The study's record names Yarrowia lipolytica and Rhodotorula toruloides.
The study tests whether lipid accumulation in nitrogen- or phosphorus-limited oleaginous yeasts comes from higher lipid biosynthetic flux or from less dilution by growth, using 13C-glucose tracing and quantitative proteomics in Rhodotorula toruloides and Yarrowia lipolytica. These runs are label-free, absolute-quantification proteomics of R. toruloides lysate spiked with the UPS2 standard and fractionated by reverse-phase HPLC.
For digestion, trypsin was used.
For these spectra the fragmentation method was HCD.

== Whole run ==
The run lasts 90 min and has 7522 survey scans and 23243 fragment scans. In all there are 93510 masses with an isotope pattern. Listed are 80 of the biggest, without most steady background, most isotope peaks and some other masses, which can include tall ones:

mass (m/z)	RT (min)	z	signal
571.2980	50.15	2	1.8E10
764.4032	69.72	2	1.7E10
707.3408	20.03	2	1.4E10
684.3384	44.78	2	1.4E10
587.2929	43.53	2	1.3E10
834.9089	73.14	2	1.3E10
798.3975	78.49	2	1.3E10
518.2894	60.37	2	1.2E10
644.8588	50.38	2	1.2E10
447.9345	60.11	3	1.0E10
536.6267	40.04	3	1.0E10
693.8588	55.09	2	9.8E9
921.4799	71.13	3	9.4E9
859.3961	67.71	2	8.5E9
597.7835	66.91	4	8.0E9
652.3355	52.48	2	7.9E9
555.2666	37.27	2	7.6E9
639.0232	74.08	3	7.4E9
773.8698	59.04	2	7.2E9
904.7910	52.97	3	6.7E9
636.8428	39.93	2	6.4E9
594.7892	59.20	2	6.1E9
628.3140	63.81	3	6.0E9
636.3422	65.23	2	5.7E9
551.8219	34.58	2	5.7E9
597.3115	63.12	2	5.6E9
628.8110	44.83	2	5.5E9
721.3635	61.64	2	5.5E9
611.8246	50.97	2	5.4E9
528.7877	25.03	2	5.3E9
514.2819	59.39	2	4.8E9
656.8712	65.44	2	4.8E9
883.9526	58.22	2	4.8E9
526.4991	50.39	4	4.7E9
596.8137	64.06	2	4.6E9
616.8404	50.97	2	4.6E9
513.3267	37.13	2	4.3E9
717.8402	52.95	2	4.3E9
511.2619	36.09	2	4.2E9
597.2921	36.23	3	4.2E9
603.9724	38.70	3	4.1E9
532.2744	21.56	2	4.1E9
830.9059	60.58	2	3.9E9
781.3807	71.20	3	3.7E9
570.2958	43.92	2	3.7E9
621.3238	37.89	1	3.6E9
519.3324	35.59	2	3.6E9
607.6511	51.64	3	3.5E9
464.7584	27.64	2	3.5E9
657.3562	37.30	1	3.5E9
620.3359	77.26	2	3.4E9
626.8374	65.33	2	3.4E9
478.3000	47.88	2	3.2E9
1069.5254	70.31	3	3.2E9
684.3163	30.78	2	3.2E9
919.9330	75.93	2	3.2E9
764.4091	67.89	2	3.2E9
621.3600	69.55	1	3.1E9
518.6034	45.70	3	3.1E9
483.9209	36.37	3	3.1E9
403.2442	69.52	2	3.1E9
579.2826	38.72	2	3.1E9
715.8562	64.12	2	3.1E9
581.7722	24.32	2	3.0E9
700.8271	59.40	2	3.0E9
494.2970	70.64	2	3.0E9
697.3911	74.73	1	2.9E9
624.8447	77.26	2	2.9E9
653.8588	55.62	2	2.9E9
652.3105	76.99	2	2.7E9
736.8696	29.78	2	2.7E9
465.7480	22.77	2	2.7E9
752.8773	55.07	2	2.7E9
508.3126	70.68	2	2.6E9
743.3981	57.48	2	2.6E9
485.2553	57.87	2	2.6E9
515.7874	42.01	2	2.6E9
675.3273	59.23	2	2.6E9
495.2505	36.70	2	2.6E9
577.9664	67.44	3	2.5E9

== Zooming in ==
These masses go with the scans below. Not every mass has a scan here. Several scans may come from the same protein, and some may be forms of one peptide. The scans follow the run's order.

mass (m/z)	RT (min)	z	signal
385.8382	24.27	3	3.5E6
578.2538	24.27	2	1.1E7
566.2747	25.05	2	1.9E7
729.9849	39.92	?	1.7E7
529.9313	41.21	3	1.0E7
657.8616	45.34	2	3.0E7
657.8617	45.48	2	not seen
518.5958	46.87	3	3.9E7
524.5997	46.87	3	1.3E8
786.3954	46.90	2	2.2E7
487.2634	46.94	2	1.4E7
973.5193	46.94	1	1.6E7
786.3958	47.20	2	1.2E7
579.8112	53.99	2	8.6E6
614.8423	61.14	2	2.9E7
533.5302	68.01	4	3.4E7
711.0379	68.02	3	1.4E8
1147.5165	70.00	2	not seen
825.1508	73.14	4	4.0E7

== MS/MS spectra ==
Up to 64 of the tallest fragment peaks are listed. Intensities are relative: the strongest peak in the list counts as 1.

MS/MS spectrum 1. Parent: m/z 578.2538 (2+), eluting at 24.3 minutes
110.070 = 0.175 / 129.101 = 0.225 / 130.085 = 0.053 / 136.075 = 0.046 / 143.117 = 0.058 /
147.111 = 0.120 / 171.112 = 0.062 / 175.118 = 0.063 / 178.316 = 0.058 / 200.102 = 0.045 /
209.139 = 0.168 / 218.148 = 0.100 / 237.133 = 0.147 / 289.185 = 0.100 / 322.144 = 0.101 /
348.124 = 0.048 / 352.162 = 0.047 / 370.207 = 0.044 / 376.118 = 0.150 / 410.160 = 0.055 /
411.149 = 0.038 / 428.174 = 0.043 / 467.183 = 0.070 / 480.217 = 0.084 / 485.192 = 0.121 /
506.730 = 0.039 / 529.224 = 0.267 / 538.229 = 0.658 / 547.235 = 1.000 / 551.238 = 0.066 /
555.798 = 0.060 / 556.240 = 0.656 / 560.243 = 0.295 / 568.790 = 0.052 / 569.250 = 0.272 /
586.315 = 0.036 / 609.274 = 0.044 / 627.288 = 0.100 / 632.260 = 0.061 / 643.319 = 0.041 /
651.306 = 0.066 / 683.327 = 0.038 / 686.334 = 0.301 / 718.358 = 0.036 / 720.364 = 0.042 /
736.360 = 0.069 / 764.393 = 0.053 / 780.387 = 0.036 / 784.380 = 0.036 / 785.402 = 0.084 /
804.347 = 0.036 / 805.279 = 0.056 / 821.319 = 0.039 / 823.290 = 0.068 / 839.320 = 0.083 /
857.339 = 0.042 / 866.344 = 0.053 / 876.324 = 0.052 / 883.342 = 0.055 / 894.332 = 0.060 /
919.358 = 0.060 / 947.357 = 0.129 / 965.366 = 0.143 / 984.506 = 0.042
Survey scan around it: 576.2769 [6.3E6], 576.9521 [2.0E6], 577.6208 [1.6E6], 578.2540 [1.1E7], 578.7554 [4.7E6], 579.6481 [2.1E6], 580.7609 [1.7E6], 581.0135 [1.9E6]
Match: HVDGAFTDAAK with an aluminium ion in place of three protons (+23.958 Da); the site is not settled
Confidence: 90%
Marked peaks:
- y1, 147.11
- y2, 218.15
- y3, 289.19
- y4, 428.17
- y5, 529.22
- y8, 804.35
- y9, 919.36
- b2, 237.13
- b3, 352.16
- b5, 480.22
- b6, 627.29
- y1-H2O, 129.10
- y1-NH3, 130.09
- y4-H2O, 410.16
- y4-NH3, 411.15
- b6-H2O, 609.27
- a2, 209.14
- precursor-H2O 2+, 569.25
- imm H, 110.07

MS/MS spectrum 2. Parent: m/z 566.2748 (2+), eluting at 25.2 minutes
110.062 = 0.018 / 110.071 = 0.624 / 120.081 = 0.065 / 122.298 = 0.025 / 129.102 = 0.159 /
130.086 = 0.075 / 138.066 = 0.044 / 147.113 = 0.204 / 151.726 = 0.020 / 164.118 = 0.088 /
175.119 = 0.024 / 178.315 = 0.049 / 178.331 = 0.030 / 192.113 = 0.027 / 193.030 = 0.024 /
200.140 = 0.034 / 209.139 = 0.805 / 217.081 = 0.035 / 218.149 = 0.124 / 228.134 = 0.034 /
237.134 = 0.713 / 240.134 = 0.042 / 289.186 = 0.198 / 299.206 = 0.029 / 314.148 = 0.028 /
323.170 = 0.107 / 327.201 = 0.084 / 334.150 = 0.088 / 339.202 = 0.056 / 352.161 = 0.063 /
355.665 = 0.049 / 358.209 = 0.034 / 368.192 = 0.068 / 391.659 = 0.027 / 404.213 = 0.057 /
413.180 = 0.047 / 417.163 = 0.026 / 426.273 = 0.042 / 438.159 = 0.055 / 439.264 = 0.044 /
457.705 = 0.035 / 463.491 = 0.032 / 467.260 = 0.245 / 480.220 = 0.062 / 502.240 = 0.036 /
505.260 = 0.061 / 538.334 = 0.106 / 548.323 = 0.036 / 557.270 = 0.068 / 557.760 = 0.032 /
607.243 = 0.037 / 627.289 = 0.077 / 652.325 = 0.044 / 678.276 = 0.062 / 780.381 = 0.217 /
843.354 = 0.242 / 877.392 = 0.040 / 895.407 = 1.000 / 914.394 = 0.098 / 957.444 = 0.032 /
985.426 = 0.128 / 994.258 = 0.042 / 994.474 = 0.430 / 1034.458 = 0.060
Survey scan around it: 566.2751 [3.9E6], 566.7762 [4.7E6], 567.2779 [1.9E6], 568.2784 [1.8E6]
Against scan 1, this peptide measures about 23.96 Da lighter. Recurring here: that scan's b2, b3, b5, b6, y1, y2 and y3. Shifted by that mass: that scan's y4 to 404.21, y5 to 505.26, y8 to 780.38, y9 to 895.41.
Match: HVDGAFTDAAK
Confidence: 99%
Marked peaks:
- y1, 147.11
- y2, 218.15
- y3, 289.19
- y4, 404.21
- y5, 505.26
- y6, 652.33
- y8, 780.38
- y9, 895.41
- y10, 994.47
- b2, 237.13
- b3, 352.16
- b5, 480.22
- b6, 627.29
- b6 2+, 314.15
- b8, 843.35
- b9, 914.39
- b9 2+, 457.71
- b10, 985.43
- y1-H2O, 129.10
- y1-NH3, 130.09
- y2-H2O, 200.14
- y9-H2O, 877.39
- b3-H2O, 334.15
- b7-H2O 2+, 355.67
- b8-H2O 2+, 413.18
- a2, 209.14
- a10, 957.44
- precursor-H2O 2+, 557.27
- precursor-NH3 2+, 557.76
- int(TD), 217.08
- imm H, 110.07
- imm F, 120.08

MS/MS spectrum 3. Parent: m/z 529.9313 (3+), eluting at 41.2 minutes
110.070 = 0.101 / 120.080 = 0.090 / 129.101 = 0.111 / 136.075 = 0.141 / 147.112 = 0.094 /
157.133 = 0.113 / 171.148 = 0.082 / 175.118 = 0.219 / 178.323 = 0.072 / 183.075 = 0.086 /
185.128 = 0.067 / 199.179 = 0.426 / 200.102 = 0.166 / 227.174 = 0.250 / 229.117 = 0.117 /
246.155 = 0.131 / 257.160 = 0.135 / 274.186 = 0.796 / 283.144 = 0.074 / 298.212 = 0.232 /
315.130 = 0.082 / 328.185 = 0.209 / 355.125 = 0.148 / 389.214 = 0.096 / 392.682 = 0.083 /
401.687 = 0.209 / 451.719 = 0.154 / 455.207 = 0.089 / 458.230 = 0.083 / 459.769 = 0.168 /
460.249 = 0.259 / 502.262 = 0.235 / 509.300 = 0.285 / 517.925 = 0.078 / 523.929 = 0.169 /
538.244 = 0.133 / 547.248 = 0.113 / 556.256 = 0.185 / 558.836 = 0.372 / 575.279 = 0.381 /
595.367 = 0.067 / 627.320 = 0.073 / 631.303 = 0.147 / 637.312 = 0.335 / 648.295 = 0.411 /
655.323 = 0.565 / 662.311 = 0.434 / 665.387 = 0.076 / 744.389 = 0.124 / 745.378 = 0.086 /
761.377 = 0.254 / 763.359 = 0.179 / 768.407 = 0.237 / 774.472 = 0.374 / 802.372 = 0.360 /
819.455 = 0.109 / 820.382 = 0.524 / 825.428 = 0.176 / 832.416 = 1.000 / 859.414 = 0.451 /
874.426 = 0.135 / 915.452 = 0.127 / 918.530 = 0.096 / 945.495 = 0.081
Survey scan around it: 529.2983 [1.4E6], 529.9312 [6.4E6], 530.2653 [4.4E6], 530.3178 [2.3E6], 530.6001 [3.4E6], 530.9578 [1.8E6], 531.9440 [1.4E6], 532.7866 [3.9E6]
Match: M(+15.99)GHITVLGTSDADVR
Confidence: 99%
Marked peaks:
- y1, 175.12
- y2, 274.19
- y3, 389.21
- y4, 460.25
- y5, 575.28
- y6, 662.31
- y7, 763.36
- y8, 820.38
- b4, 455.21
- b5, 556.26
- b6, 655.32
- b7, 768.41
- b8, 825.43
- y2-NH3, 257.16
- y8-H2O, 802.37
- y8-H2O 2+, 401.69
- y9-H2O, 915.45
- y9-H2O 2+, 458.23
- b5-H2O, 538.24
- b6-H2O, 637.31
- precursor-H2O 3+, 523.93
- imm H, 110.07

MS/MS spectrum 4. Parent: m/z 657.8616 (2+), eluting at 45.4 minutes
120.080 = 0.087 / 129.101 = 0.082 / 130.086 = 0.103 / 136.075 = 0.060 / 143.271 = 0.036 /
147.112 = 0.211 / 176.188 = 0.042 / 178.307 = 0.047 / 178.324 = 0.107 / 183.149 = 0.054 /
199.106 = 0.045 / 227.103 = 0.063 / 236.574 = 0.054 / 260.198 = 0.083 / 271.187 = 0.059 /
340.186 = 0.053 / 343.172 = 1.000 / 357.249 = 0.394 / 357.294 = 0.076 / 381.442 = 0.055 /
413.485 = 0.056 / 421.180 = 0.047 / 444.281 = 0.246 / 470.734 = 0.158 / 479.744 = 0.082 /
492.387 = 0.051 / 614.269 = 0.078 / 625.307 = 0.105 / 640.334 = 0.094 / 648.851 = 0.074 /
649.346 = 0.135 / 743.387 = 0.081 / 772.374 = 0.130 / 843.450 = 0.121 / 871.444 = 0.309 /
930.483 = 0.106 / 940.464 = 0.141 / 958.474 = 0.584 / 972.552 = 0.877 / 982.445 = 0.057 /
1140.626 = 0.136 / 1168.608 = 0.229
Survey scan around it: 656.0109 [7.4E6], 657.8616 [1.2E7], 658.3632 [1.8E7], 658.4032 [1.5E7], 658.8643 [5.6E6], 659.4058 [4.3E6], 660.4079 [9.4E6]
Match: RADPAGGFVSPLK
Confidence: 99%
Marked peaks:
- y1, 147.11
- y2, 260.20
- y3, 357.25
- y4, 444.28
- y10, 972.55
- b3, 343.17
- b7, 625.31
- b8, 772.37
- b9, 871.44
- b10, 958.47
- b10 2+, 479.74
- b12, 1168.61
- y1-H2O, 129.10
- y1-NH3, 130.09
- b10-H2O, 940.46
- b10-H2O 2+, 470.73
- a9, 843.45
- a10, 930.48
- precursor-H2O 2+, 648.85
- precursor-NH3 2+, 649.35
- imm F, 120.08

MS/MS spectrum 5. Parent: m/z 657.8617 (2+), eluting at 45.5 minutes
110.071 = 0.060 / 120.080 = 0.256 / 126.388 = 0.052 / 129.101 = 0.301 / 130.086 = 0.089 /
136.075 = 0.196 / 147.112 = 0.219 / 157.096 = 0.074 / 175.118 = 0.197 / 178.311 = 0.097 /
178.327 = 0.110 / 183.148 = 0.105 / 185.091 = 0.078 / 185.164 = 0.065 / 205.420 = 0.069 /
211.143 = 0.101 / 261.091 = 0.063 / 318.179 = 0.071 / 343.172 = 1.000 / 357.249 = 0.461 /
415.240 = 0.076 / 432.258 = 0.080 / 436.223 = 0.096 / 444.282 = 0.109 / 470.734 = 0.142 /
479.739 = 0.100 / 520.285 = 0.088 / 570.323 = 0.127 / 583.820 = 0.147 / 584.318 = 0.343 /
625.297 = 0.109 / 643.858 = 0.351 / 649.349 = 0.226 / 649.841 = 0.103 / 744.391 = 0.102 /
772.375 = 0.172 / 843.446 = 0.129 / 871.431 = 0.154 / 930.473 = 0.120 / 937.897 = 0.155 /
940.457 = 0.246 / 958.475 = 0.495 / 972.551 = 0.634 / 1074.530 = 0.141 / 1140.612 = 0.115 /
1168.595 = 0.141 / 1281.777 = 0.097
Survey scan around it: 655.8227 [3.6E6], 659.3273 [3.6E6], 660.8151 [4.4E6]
Same precursor as scan 4 and at about the same time. Recurring here: scan 4's b9, b10, b10 2+, b12, y1, y3, y4 and y10.
Match: RADPAGGFVSPLK
Confidence: 99%
Marked peaks:
- y1, 147.11
- y3, 357.25
- y4, 444.28
- y10, 972.55
- b3, 343.17
- b7, 625.30
- b8, 772.38
- b9, 871.43
- b9 2+, 436.22
- b10, 958.48
- b10 2+, 479.74
- b12, 1168.60
- y1-H2O, 129.10
- y1-NH3, 130.09
- y12-H2O, 1140.61
- b10-H2O, 940.46
- b10-H2O 2+, 470.73
- a9, 843.45
- a10, 930.47
- precursor-NH3 2+, 649.35
- int(SP-CO), 157.10
- int(PL-CO), 183.15
- int(SP), 185.09
- int(PL), 211.14
- imm F, 120.08

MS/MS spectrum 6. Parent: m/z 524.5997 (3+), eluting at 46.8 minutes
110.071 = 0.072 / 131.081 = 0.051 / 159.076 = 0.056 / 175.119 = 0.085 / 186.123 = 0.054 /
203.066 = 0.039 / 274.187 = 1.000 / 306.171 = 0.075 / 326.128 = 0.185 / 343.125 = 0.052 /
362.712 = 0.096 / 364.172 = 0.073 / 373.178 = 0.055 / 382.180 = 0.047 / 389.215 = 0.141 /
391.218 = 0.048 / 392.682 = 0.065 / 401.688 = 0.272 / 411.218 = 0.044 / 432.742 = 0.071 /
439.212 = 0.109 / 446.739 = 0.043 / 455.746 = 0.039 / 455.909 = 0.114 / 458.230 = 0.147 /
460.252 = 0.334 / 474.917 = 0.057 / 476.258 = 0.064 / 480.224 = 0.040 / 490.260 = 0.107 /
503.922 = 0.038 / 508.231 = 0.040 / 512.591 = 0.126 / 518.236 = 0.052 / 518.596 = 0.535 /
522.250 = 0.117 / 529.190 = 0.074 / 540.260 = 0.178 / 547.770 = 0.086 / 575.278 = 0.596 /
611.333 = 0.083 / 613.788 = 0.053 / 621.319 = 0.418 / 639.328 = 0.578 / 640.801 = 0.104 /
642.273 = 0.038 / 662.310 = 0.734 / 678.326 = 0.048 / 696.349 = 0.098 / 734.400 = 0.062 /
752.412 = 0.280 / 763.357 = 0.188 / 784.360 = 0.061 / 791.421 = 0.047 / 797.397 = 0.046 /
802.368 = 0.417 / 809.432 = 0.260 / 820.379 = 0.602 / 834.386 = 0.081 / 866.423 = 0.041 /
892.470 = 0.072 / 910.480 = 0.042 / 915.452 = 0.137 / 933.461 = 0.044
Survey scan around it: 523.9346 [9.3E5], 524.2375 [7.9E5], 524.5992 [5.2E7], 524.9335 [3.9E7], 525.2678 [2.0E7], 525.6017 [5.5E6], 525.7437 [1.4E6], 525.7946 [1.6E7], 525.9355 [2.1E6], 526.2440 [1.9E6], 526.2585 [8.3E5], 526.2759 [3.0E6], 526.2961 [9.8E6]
Against scan 3, this peptide measures about 15.99 Da lighter. Recurring here: that scan's y1, y2, y3, y4, y5, y6, y7 and y8. Shifted by that mass: that scan's b4 to 439.21, b5 to 540.26, b6 to 639.33, b7 to 752.41, b8 to 809.43.
Match: MGHITVLGTSDADVR
Confidence: 99%
Marked peaks:
- y1, 175.12
- y2, 274.19
- y3, 389.22
- y4, 460.25
- y5, 575.28
- y6, 662.31
- y7, 763.36
- y7 2+, 382.18
- y8, 820.38
- y9, 933.46
- b3, 326.13
- b4, 439.21
- b5, 540.26
- b6, 639.33
- b7, 752.41
- b8, 809.43
- b9, 910.48
- b9 2+, 455.75
- y7-H2O 2+, 373.18
- y8-H2O, 802.37
- y8-H2O 2+, 401.69
- y9-H2O, 915.45
- y9-H2O 2+, 458.23
- b5-H2O, 522.25
- b6-H2O, 621.32
- b7-H2O, 734.40
- b8-H2O, 791.42
- b9-H2O, 892.47
- b9-H2O 2+, 446.74
- b10-H2O 2+, 490.26
- b11-H2O 2+, 547.77
- b13-H2O 2+, 640.80
- a4, 411.22
- a6, 611.33
- precursor-H2O 3+, 518.60
- int(GT-CO), 131.08
- int(GT), 159.08
- int(SD), 203.07
- imm H, 110.07

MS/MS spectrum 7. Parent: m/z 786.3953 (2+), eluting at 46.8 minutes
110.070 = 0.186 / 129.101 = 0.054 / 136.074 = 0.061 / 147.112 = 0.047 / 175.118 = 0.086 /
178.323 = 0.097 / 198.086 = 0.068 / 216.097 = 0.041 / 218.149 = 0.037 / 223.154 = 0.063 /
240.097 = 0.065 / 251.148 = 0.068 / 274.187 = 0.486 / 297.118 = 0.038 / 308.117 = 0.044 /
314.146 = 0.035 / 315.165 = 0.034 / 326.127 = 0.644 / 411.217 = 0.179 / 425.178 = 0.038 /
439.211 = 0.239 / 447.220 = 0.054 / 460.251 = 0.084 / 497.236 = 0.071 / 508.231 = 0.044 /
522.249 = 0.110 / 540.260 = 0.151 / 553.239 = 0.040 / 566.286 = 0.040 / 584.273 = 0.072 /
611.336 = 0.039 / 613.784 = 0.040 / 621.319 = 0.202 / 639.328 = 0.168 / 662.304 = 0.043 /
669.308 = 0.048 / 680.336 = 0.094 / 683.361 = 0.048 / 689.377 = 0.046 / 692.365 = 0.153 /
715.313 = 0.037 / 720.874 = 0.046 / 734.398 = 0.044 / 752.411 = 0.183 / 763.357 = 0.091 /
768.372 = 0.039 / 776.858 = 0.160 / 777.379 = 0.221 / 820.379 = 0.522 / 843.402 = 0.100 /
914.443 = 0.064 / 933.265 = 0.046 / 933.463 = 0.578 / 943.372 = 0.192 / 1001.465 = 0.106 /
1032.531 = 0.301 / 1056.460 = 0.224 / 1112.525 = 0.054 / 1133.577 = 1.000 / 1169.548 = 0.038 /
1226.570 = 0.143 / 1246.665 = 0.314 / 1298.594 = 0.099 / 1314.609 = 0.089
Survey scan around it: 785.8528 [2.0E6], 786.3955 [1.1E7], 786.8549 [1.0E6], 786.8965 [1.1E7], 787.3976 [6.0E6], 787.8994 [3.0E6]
The same neutral mass as scan 6, in a different charge state and at about the same time. Shared peaks include that scan's b7, y1, y2, y4, y6, y7, y8 and y9.
Match: MGHITVLGTSDADVR
Confidence: 99%
Marked peaks:
- y1, 175.12
- y2, 274.19
- y4, 460.25
- y6, 662.30
- y7, 763.36
- y8, 820.38
- y9, 933.46
- y10, 1032.53
- y11, 1133.58
- y12, 1246.67
- y13 2+, 692.37
- y14 2+, 720.87
- b3, 326.13
- b4, 439.21
- b5, 540.26
- b6, 639.33
- b7, 752.41
- b13, 1298.59
- y13-H2O 2+, 683.36
- b3-H2O, 308.12
- b5-H2O, 522.25
- b6-H2O, 621.32
- b7-H2O, 734.40
- a4, 411.22
- a6, 611.34
- int(HI-CO), 223.15
- int(HI), 251.15
- imm H, 110.07
Probably mixed in: GGTEGLLC(+125.05)MHNGEK, charge 2, m/z 785.85; its peaks: y1 147.11, b3 216.10, y4 447.22, y6 715.31, y7 943.37, y8 1056.46, y9 1169.55, y10 1226.57

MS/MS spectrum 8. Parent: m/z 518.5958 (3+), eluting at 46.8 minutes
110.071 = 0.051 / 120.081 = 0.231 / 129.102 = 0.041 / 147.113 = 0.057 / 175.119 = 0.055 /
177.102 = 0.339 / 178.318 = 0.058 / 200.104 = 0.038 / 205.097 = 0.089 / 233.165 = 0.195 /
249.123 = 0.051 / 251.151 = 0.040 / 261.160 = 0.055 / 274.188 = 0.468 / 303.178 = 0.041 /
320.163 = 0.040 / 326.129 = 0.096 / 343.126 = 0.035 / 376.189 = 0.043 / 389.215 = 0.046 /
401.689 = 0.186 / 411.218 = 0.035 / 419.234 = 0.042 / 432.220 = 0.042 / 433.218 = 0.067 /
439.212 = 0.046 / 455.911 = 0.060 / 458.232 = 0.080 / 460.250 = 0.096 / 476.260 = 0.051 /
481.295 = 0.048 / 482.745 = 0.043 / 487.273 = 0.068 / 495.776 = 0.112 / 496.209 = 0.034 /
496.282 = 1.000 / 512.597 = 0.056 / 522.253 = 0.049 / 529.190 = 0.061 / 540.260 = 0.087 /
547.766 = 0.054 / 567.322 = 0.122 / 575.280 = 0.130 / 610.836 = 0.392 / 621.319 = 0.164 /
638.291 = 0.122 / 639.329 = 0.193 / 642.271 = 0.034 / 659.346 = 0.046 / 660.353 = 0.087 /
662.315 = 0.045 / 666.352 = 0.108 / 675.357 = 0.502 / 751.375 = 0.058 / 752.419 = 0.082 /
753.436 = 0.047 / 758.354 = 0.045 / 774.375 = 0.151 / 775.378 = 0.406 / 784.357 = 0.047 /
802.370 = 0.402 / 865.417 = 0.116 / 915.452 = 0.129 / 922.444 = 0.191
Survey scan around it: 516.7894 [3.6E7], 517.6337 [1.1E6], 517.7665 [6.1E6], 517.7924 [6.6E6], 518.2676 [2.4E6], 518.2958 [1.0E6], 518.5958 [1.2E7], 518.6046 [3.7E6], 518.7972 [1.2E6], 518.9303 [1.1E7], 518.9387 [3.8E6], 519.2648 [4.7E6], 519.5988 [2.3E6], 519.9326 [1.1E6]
Relative to scan 7, this peptide measures about 18.01 Da lighter. Shared peaks include scan 7's b4, b5, b6, b7, y1, y2, y4 and y6. Moved by the same mass: that scan's y8 to 802.37, y9 to 915.45.
Match: MGHITVLGT(-18.01)SDADVR
Confidence: 85%
Other possibilities: other, 15%
Marked peaks:
- y1, 175.12
- y2, 274.19
- y3, 389.22
- y4, 460.25
- y5, 575.28
- y6, 662.32
- y8, 802.37
- y8 2+, 401.69
- y9, 915.45
- y9 2+, 458.23
- y13 3+, 455.91
- b3, 326.13
- b4, 439.21
- b5, 540.26
- b6, 639.33
- b7, 752.42
- b11 2+, 547.77
- y8-H2O, 784.36
- b5-H2O, 522.25
- b6-H2O, 621.32
- a4, 411.22
- precursor-H2O 3+, 512.60
- int(GT(-18.01)SD), 343.13
- imm H, 110.07

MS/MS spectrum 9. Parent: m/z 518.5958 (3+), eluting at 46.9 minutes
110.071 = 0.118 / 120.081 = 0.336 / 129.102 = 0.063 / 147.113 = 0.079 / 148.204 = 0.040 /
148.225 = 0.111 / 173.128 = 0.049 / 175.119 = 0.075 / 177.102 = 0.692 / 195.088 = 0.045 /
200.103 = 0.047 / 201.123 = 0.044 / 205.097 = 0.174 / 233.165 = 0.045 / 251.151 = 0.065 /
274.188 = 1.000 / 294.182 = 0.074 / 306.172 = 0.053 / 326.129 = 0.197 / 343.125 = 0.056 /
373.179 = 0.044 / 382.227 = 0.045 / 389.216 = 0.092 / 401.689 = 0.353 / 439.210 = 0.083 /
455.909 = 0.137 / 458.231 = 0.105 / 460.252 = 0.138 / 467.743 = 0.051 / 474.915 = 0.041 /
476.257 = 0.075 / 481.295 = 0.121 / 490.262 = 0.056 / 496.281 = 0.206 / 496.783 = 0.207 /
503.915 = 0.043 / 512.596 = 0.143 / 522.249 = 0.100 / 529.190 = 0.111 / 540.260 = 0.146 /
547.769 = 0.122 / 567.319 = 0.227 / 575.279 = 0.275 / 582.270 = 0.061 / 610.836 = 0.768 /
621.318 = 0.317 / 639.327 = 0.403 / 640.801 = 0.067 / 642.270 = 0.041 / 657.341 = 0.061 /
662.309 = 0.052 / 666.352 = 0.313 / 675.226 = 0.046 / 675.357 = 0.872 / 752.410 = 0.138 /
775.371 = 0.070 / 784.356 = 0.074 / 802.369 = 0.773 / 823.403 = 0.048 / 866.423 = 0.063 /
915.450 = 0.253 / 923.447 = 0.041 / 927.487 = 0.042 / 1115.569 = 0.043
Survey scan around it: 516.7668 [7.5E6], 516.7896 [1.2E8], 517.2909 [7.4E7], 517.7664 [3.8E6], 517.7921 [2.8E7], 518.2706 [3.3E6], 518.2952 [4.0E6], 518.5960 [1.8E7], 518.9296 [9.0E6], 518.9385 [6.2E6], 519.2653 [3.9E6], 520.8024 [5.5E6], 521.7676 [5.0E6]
Same precursor as scan 8 and at about the same time. The peaks in common include scan 8's y4, y5, y6, y8, y8 2+, y9, y9 2+ and y13 3+.
Match: MGHITVLGT(-18.01)SDADVR
Confidence: 85%
Other possibilities: other, 15%
Marked peaks:
- y1, 175.12
- y2, 274.19
- y3, 389.22
- y4, 460.25
- y5, 575.28
- y6, 662.31
- y7 2+, 373.18
- y8, 802.37
- y8 2+, 401.69
- y9, 915.45
- y9 2+, 458.23
- y11, 1115.57
- y13 3+, 455.91
- y14 3+, 474.92
- b3, 326.13
- b4, 439.21
- b5, 540.26
- b6, 639.33
- b7, 752.41
- b11 2+, 547.77
- b13 2+, 640.80
- y8-H2O, 784.36
- b5-H2O, 522.25
- b6-H2O, 621.32
- precursor-H2O 3+, 512.60
- int(TV-CO), 173.13
- int(GH), 195.09
- int(TV), 201.12
- int(HI), 251.15
- int(GT(-18.01)SD), 343.13
- imm H, 110.07

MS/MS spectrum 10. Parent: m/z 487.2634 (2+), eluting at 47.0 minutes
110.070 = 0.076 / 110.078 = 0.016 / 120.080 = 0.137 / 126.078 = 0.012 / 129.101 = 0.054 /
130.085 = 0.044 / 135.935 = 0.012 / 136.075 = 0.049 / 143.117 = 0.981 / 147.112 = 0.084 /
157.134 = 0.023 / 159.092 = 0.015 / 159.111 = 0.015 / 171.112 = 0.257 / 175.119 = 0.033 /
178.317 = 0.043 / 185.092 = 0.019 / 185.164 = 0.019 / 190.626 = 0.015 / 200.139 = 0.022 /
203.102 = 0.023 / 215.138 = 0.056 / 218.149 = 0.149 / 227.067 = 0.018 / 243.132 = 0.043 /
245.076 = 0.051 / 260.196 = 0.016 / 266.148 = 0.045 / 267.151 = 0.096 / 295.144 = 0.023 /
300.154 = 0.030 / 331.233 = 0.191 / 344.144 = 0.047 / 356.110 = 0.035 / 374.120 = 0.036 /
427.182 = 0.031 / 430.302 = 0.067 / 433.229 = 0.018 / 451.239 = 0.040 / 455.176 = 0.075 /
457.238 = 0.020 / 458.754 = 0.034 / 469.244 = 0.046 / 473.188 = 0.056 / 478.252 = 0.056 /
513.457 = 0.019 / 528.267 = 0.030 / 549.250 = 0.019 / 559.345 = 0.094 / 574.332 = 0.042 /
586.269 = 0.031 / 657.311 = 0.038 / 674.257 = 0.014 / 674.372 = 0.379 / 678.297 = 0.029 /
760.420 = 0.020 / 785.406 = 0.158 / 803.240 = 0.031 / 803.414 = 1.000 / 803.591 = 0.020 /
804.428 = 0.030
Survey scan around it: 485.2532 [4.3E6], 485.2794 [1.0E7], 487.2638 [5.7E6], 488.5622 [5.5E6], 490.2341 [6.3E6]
Match: GLEDEVLAK
Confidence: 99%
Marked peaks:
- y1, 147.11
- y2, 218.15
- y3, 331.23
- y4, 430.30
- y5, 559.35
- y6, 674.37
- y7, 803.41
- y8 2+, 458.75
- b2, 171.11
- b3, 300.15
- y1-H2O, 129.10
- y1-NH3, 130.09
- y2-H2O, 200.14
- y7-H2O, 785.41
- a2, 143.12
- precursor-H2O 2+, 478.25
- int(LE-CO), 215.14
- int(ED-H2O), 227.07
- int(LE), 243.13
- int(ED), 245.08
- int(DEV), 344.14
- int(EDE-H2O), 356.11
- int(EDE), 374.12
- int(EDEV), 473.19

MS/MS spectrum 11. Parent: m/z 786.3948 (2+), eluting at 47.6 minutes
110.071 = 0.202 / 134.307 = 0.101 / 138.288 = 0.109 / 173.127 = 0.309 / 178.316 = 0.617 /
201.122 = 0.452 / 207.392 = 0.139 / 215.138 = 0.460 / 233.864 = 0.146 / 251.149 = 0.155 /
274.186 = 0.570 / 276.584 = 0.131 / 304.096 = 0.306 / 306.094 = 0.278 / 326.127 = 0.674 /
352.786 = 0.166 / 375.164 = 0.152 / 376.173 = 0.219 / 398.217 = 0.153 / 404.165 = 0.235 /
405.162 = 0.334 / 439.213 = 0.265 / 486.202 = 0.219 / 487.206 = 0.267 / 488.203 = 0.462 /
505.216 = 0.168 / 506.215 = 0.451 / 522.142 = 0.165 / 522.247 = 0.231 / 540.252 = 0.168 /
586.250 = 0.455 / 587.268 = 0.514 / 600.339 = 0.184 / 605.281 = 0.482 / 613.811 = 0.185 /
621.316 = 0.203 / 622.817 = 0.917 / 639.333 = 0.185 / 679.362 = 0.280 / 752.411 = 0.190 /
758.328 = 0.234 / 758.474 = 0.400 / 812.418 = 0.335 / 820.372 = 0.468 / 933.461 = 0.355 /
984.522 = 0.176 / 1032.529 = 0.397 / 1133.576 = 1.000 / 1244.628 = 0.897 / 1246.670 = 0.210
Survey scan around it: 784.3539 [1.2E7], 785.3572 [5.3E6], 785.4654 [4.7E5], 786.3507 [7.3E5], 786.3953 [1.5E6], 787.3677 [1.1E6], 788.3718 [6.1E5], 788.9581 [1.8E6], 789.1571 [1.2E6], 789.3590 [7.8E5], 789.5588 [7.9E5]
The same precursor as scan 7. The peaks in common include scan 7's b6, b7, y2, y8, y9, y10, y11 and y12.
Match: MGHITVLGTSDADVR
Confidence: 90%
Marked peaks:
- y2, 274.19
- y8, 820.37
- y9, 933.46
- y10, 1032.53
- y11, 1133.58
- y12, 1246.67
- b3, 326.13
- b4, 439.21
- b5, 540.25
- b6, 639.33
- b7, 752.41
- b5-H2O, 522.25
- b6-H2O, 621.32
- imm H, 110.07

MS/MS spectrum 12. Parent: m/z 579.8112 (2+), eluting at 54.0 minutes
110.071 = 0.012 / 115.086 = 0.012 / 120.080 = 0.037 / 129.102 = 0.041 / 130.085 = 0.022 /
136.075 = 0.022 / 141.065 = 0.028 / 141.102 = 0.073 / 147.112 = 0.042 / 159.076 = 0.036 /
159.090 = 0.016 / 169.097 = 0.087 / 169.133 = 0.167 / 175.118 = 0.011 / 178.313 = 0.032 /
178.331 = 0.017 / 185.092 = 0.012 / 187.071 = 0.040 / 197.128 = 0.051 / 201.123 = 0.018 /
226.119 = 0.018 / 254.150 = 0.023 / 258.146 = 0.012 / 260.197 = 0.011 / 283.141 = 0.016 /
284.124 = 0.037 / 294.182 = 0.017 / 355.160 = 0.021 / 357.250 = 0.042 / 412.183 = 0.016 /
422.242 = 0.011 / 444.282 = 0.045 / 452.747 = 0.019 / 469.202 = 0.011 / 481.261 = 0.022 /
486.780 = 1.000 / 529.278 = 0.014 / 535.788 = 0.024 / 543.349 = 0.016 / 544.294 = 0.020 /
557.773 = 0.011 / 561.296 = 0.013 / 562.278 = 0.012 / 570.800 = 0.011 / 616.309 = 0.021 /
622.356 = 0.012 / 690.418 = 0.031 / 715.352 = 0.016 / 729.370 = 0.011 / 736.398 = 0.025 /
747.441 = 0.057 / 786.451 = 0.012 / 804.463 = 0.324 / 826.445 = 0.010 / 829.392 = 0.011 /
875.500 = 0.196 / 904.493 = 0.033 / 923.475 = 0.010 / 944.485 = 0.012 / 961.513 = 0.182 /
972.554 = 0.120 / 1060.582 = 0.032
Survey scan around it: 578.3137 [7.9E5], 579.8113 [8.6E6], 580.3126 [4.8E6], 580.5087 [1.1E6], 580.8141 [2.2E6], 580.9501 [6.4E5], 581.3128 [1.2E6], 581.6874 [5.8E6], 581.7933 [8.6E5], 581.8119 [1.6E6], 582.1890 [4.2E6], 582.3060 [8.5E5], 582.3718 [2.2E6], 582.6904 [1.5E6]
Compared with scan 4, the neutral mass is about 156.10 Da lighter. Recurring here: that scan's y1, y2, y3, y4 and y10. Shifted by that mass: scan 4's b3 to 187.07 (b2 here), b7 to 469.20 (b6 here).
Match: ADPAGGFVSPLK
Confidence: 99%
Marked peaks:
- y1, 147.11
- y2, 260.20
- y3, 357.25
- y4, 444.28
- y5, 543.35
- y6, 690.42
- y7, 747.44
- y8, 804.46
- y9, 875.50
- y10, 972.55
- y10 2+, 486.78
- y11 2+, 544.29
- b2, 187.07
- b3, 284.12
- b4, 355.16
- b5, 412.18
- b6, 469.20
- y1-H2O, 129.10
- y1-NH3, 130.09
- y8-H2O, 786.45
- a2, 159.08
- int(PA-CO), 141.10
- int(PA), 169.10
- int(SP), 185.09
- int(PAG), 226.12
- int(PAGG), 283.14
- int(PAGGFV), 529.28
- imm F, 120.08

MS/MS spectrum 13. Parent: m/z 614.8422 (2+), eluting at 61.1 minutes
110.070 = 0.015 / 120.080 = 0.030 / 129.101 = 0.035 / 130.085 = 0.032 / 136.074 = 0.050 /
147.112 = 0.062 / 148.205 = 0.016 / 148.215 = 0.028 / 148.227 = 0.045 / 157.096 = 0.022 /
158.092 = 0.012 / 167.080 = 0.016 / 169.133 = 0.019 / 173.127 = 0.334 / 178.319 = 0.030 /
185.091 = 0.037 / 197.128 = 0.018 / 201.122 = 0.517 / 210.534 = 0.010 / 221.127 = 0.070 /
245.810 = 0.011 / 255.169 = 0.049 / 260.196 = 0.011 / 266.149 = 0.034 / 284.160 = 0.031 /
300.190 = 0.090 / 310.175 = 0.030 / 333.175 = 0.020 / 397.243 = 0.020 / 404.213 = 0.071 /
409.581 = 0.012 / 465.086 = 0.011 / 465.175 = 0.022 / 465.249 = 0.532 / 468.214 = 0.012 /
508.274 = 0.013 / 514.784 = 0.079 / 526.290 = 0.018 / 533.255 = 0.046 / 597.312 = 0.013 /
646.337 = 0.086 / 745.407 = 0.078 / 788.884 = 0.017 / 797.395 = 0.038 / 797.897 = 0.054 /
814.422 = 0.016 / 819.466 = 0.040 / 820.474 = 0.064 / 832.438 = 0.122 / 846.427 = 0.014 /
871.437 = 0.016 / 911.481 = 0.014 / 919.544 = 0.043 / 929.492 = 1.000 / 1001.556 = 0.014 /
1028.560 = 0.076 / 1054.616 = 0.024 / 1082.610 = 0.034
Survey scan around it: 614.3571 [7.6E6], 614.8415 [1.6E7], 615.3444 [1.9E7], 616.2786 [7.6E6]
Match: SLVPSVLEAGEK
Confidence: 99%
Marked peaks:
- y1, 147.11
- y3, 333.18
- y4, 404.21
- y5, 533.26
- y6, 646.34
- y7, 745.41
- y8, 832.44
- y9, 929.49
- y9 2+, 465.25
- y10, 1028.56
- y10 2+, 514.78
- b2, 201.12
- b3, 300.19
- b4, 397.24
- y1-H2O, 129.10
- y1-NH3, 130.09
- y8-H2O, 814.42
- y9-H2O, 911.48
- a2, 173.13
- int(PS-CO), 157.10
- int(PS-H2O), 167.08
- int(VP-CO), 169.13
- int(PS), 185.09
- int(VP), 197.13
- int(VPS-H2O), 266.15
- int(VPS), 284.16

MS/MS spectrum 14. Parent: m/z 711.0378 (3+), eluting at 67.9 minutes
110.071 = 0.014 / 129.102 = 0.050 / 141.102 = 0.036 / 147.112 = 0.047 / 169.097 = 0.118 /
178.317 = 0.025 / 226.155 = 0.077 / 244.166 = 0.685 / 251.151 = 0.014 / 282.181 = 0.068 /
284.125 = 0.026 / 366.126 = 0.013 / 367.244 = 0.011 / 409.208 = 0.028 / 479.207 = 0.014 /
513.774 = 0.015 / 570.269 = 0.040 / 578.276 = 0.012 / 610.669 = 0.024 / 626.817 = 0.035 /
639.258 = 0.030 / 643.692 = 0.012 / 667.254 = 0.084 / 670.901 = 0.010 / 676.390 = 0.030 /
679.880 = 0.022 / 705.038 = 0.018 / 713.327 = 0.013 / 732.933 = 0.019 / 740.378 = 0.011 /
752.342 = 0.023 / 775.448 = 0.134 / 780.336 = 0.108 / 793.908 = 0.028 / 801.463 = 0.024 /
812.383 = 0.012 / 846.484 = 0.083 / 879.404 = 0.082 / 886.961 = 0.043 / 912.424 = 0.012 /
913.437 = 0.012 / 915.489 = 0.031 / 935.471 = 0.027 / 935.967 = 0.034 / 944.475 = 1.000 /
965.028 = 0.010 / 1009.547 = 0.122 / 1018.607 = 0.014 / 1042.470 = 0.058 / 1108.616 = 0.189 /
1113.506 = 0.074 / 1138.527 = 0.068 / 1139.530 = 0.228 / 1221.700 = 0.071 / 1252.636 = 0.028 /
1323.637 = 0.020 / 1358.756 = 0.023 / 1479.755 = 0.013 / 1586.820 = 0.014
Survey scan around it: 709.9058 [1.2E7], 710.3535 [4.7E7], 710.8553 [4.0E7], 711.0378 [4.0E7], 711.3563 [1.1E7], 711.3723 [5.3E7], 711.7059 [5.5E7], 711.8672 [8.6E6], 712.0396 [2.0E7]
Match: DSVC(+125.05)HIVYAPLRPPVDPK
Confidence: 99%
Marked peaks:
- y1, 147.11
- y2, 244.17
- y9, 1018.61
- y12 2+, 676.39
- y13 2+, 732.93
- y14 2+, 801.46
- y15 2+, 915.49
- y16 2+, 965.03
- b5, 667.25
- b6, 780.34
- b7, 879.40
- b8, 1042.47
- b9, 1113.51
- b11, 1323.64
- b12, 1479.76
- b12 2+, 740.38
- b15 2+, 886.96
- b16 2+, 944.48
- y1-H2O, 129.10
- y2-H2O, 226.16
- b3-H2O, 284.13
- b16-H2O 2+, 935.47
- b16-NH3 2+, 935.97
- a5, 639.26
- a6, 752.34
- precursor-H2O 3+, 705.04
- int(AP-CO), 141.10
- int(AP), 169.10
- int(HI), 251.15
- int(APL), 282.18
- int(C(+125.05)H), 366.13
- int(PLR), 367.24
- int(PPVD), 409.21
- int(C(+125.05)HI), 479.21
- int(VC(+125.05)HI), 578.28
- imm H, 110.07

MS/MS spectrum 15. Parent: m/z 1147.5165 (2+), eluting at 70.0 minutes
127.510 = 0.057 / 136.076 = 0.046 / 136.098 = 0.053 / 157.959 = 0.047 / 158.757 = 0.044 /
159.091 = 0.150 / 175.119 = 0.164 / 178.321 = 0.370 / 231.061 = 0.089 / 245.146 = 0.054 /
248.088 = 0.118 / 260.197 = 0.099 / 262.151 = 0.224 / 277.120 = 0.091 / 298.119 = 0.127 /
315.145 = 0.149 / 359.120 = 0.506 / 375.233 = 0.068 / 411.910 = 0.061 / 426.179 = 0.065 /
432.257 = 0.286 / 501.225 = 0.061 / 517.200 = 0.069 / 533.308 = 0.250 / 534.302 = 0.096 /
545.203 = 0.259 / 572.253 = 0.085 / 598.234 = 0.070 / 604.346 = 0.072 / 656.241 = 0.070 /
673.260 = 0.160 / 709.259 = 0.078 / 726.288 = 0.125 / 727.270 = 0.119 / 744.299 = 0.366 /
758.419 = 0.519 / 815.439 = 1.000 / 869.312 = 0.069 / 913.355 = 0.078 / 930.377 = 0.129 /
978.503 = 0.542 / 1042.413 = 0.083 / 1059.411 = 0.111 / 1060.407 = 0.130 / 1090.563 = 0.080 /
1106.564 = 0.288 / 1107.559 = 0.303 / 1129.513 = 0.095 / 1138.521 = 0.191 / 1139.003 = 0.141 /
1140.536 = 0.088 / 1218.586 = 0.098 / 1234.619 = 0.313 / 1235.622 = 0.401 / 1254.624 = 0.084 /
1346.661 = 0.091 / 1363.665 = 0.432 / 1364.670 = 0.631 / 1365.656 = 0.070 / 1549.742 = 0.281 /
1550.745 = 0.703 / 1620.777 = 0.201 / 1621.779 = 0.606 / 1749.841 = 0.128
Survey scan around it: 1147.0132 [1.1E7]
Match: DDQWQAWEQQYGPGATGLSR via the M+1 peak
Confidence: 99%
Marked peaks:
- y1, 175.12
- y2, 262.15
- y3, 375.23
- y4, 432.26
- y5, 533.31
- y6, 604.35
- y8, 758.42
- y9, 815.44
- y10, 978.50
- y11, 1106.56
- y12, 1234.62
- y13, 1363.67
- y14, 1549.74
- y15, 1620.78
- b2, 231.06
- b3, 359.12
- b4, 545.20
- b5, 673.26
- b6, 744.30
- b7, 930.38
- b8, 1059.41
- b6-H2O, 726.29
- b6-NH3, 727.27
- b7-NH3, 913.36
- int(QW), 315.15
- imm Y, 136.08
- imm W, 159.09
- b8 13C, 1060.41
- y11 13C, 1107.56
- y12 13C, 1235.62
- y13 13C, 1364.67
- y14 13C, 1550.75
- y15 13C, 1621.78

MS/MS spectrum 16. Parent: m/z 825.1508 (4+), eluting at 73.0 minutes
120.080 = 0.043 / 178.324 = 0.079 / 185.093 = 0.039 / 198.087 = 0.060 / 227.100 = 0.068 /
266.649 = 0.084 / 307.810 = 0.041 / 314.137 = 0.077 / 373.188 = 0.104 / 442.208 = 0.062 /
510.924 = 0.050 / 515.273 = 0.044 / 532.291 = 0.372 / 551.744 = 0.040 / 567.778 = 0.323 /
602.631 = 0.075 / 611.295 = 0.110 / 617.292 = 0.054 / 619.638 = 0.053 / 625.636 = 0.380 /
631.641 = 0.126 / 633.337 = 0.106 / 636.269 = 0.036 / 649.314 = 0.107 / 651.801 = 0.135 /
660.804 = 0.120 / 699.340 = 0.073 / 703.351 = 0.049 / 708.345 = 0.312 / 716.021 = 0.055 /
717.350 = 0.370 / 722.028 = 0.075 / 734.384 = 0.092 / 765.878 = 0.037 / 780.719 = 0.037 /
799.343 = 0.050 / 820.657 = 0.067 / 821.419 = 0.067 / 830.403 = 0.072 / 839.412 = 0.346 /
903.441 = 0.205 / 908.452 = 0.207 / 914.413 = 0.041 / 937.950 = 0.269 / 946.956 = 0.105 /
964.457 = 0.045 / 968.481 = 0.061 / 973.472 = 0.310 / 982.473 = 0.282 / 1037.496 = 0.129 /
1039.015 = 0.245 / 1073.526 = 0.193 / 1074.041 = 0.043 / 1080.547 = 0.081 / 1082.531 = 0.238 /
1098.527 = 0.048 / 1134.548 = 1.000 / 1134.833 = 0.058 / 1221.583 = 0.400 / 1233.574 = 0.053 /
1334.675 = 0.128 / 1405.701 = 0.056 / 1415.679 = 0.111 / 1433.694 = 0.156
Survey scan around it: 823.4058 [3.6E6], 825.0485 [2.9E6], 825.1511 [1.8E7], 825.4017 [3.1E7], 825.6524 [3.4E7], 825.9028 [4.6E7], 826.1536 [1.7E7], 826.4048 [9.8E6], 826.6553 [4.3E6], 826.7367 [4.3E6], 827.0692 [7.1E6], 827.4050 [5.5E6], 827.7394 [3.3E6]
Match: EGLSSGHMPHSISLPFQSALSPESSTTPPYR
Confidence: 99%
Marked peaks:
- y4, 532.29
- y4 2+, 266.65
- y5, 633.34
- y6, 734.38
- y7, 821.42
- y8, 908.45
- y9, 1037.50
- y10, 1134.55
- y10 2+, 567.78
- y11, 1221.58
- y11 2+, 611.30
- y12, 1334.68
- y13, 1405.70
- y13 2+, 703.35
- b8, 799.34
- b12, 1233.57
- b12 2+, 617.29
- b13 2+, 660.80
- b14, 1433.69
- b14 2+, 717.35
- b15 2+, 765.88
- b15 3+, 510.92
- b16 2+, 839.41
- b17 2+, 903.44
- b17 3+, 602.63
- b18 2+, 946.96
- b18 3+, 631.64
- b19 2+, 982.47
- b20 2+, 1039.02
- b21 2+, 1082.53
- b21 3+, 722.03
- b11-H2O 2+, 551.74
- b13-H2O 2+, 651.80
- b14-H2O, 1415.68
- b14-H2O 2+, 708.35
- b16-H2O 2+, 830.40
- b18-H2O 2+, 937.95
- b19-H2O 2+, 973.47
- b21-H2O 2+, 1073.53
- precursor-H2O 4+, 820.66
- int(SP), 185.09
- int(SPE), 314.14
- int(PFQ), 373.19
- imm F, 120.08

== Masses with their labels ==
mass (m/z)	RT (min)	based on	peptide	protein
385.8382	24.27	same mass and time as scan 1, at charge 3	HVDGAFTDAAK and an aluminium ion in place of three protons (+23.958 Da), position not fixed by the fragments	Phosphoribosylaminoimidazole carboxylase (A0A2T0AFF2)
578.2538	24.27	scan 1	HVDGAFTDAAK plus an aluminium ion in place of three protons (+23.958 Da), site not determined	Phosphoribosylaminoimidazole carboxylase (A0A2T0AFF2)
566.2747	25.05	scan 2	HVDGAFTDAAK	Phosphoribosylaminoimidazole carboxylase (A0A2T0AFF2)
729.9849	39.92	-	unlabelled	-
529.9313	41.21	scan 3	M(+15.99)GHITVLGTSDADVR	Phosphoribosylaminoimidazole carboxylase (A0A2T0AFF2)
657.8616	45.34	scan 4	RADPAGGFVSPLK	BY PROTMAP: gi|472586790|gb|EMS24309.1| protein kinase Yak1 [Rhodosporidium toruloides NP11] gi|647398203|emb|CDR41875.1| RHTO0S06e07360g1_1 [Rhodosporidium toruloides] (A0A0K3CBZ9)
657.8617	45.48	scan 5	RADPAGGFVSPLK	BY PROTMAP: gi|472586790|gb|EMS24309.1| protein kinase Yak1 [Rhodosporidium toruloides NP11] gi|647398203|emb|CDR41875.1| RHTO0S06e07360g1_1 [Rhodosporidium toruloides] (A0A0K3CBZ9)
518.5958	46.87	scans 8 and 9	MGHITVLGT(-18.01)SDADVR	Phosphoribosylaminoimidazole carboxylase (A0A2T0AFF2)
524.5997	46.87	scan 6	MGHITVLGTSDADVR	Phosphoribosylaminoimidazole carboxylase (A0A2T0AFF2)
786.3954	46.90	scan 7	MGHITVLGTSDADVR	Phosphoribosylaminoimidazole carboxylase (A0A2T0AFF2)
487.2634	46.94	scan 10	GLEDEVLAK	Phosphoribosylaminoimidazole carboxylase (A0A2T0AFF2)
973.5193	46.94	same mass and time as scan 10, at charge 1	GLEDEVLAK	Phosphoribosylaminoimidazole carboxylase (A0A2T0AFF2)
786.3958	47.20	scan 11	MGHITVLGTSDADVR	Phosphoribosylaminoimidazole carboxylase (A0A2T0AFF2)
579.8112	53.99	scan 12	ADPAGGFVSPLK	BY PROTMAP: gi|472586790|gb|EMS24309.1| protein kinase Yak1 [Rhodosporidium toruloides NP11] gi|647398203|emb|CDR41875.1| RHTO0S06e07360g1_1 [Rhodosporidium toruloides] (A0A0K3CBZ9)
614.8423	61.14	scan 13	SLVPSVLEAGEK	Phosphoribosylaminoimidazole carboxylase (A0A2T0AFF2)
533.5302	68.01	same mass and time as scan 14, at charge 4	DSVC(+125.05)HIVYAPLRPPVDPK	Phosphoribosylaminoimidazole carboxylase (A0A2T0AFF2)
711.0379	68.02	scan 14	DSVC(+125.05)HIVYAPLRPPVDPK	Phosphoribosylaminoimidazole carboxylase (A0A2T0AFF2)
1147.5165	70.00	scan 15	DDQWQAWEQQYGPGATGLSR via the M+1 peak	BY PROTMAP: gi|472586790|gb|EMS24309.1| protein kinase Yak1 [Rhodosporidium toruloides NP11] gi|647398203|emb|CDR41875.1| RHTO0S06e07360g1_1 [Rhodosporidium toruloides] (A0A0K3CBZ9)
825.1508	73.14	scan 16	EGLSSGHMPHSISLPFQSALSPESSTTPPYR	BY PROTMAP: gi|647397094|emb|CDR39862.1| RHTO0S04e11056g1_1 [Rhodosporidium toruloides] (A0A0K3CJA5)

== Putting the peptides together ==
- Scans 1, 2, 3, 6, 7, 8, 9, 10, 11, 13 and 14: 5 peptides of Phosphoribosylaminoimidazole carboxylase (AAT19DRAFT_12132, A0A2T0AFF2). These scans cover residues 62-72, 163-174, 265-282, 429-443 and 624-632 of its 648 residues.
- Scans 4, 5, 12 and 15: 3 peptides of BY PROTMAP: gi|472586790|gb|EMS24309.1| protein kinase Yak1 [Rhodosporidium toruloides NP11] gi|647398203|emb|CDR41875.1| RHTO0S06e07360g1_1 [Rhodosporidium toruloides] (FGENESH: predicted gene_3.474, A0A0K3CBZ9). These scans cover residues 494-506 and 1107-1126 of its 1353 residues.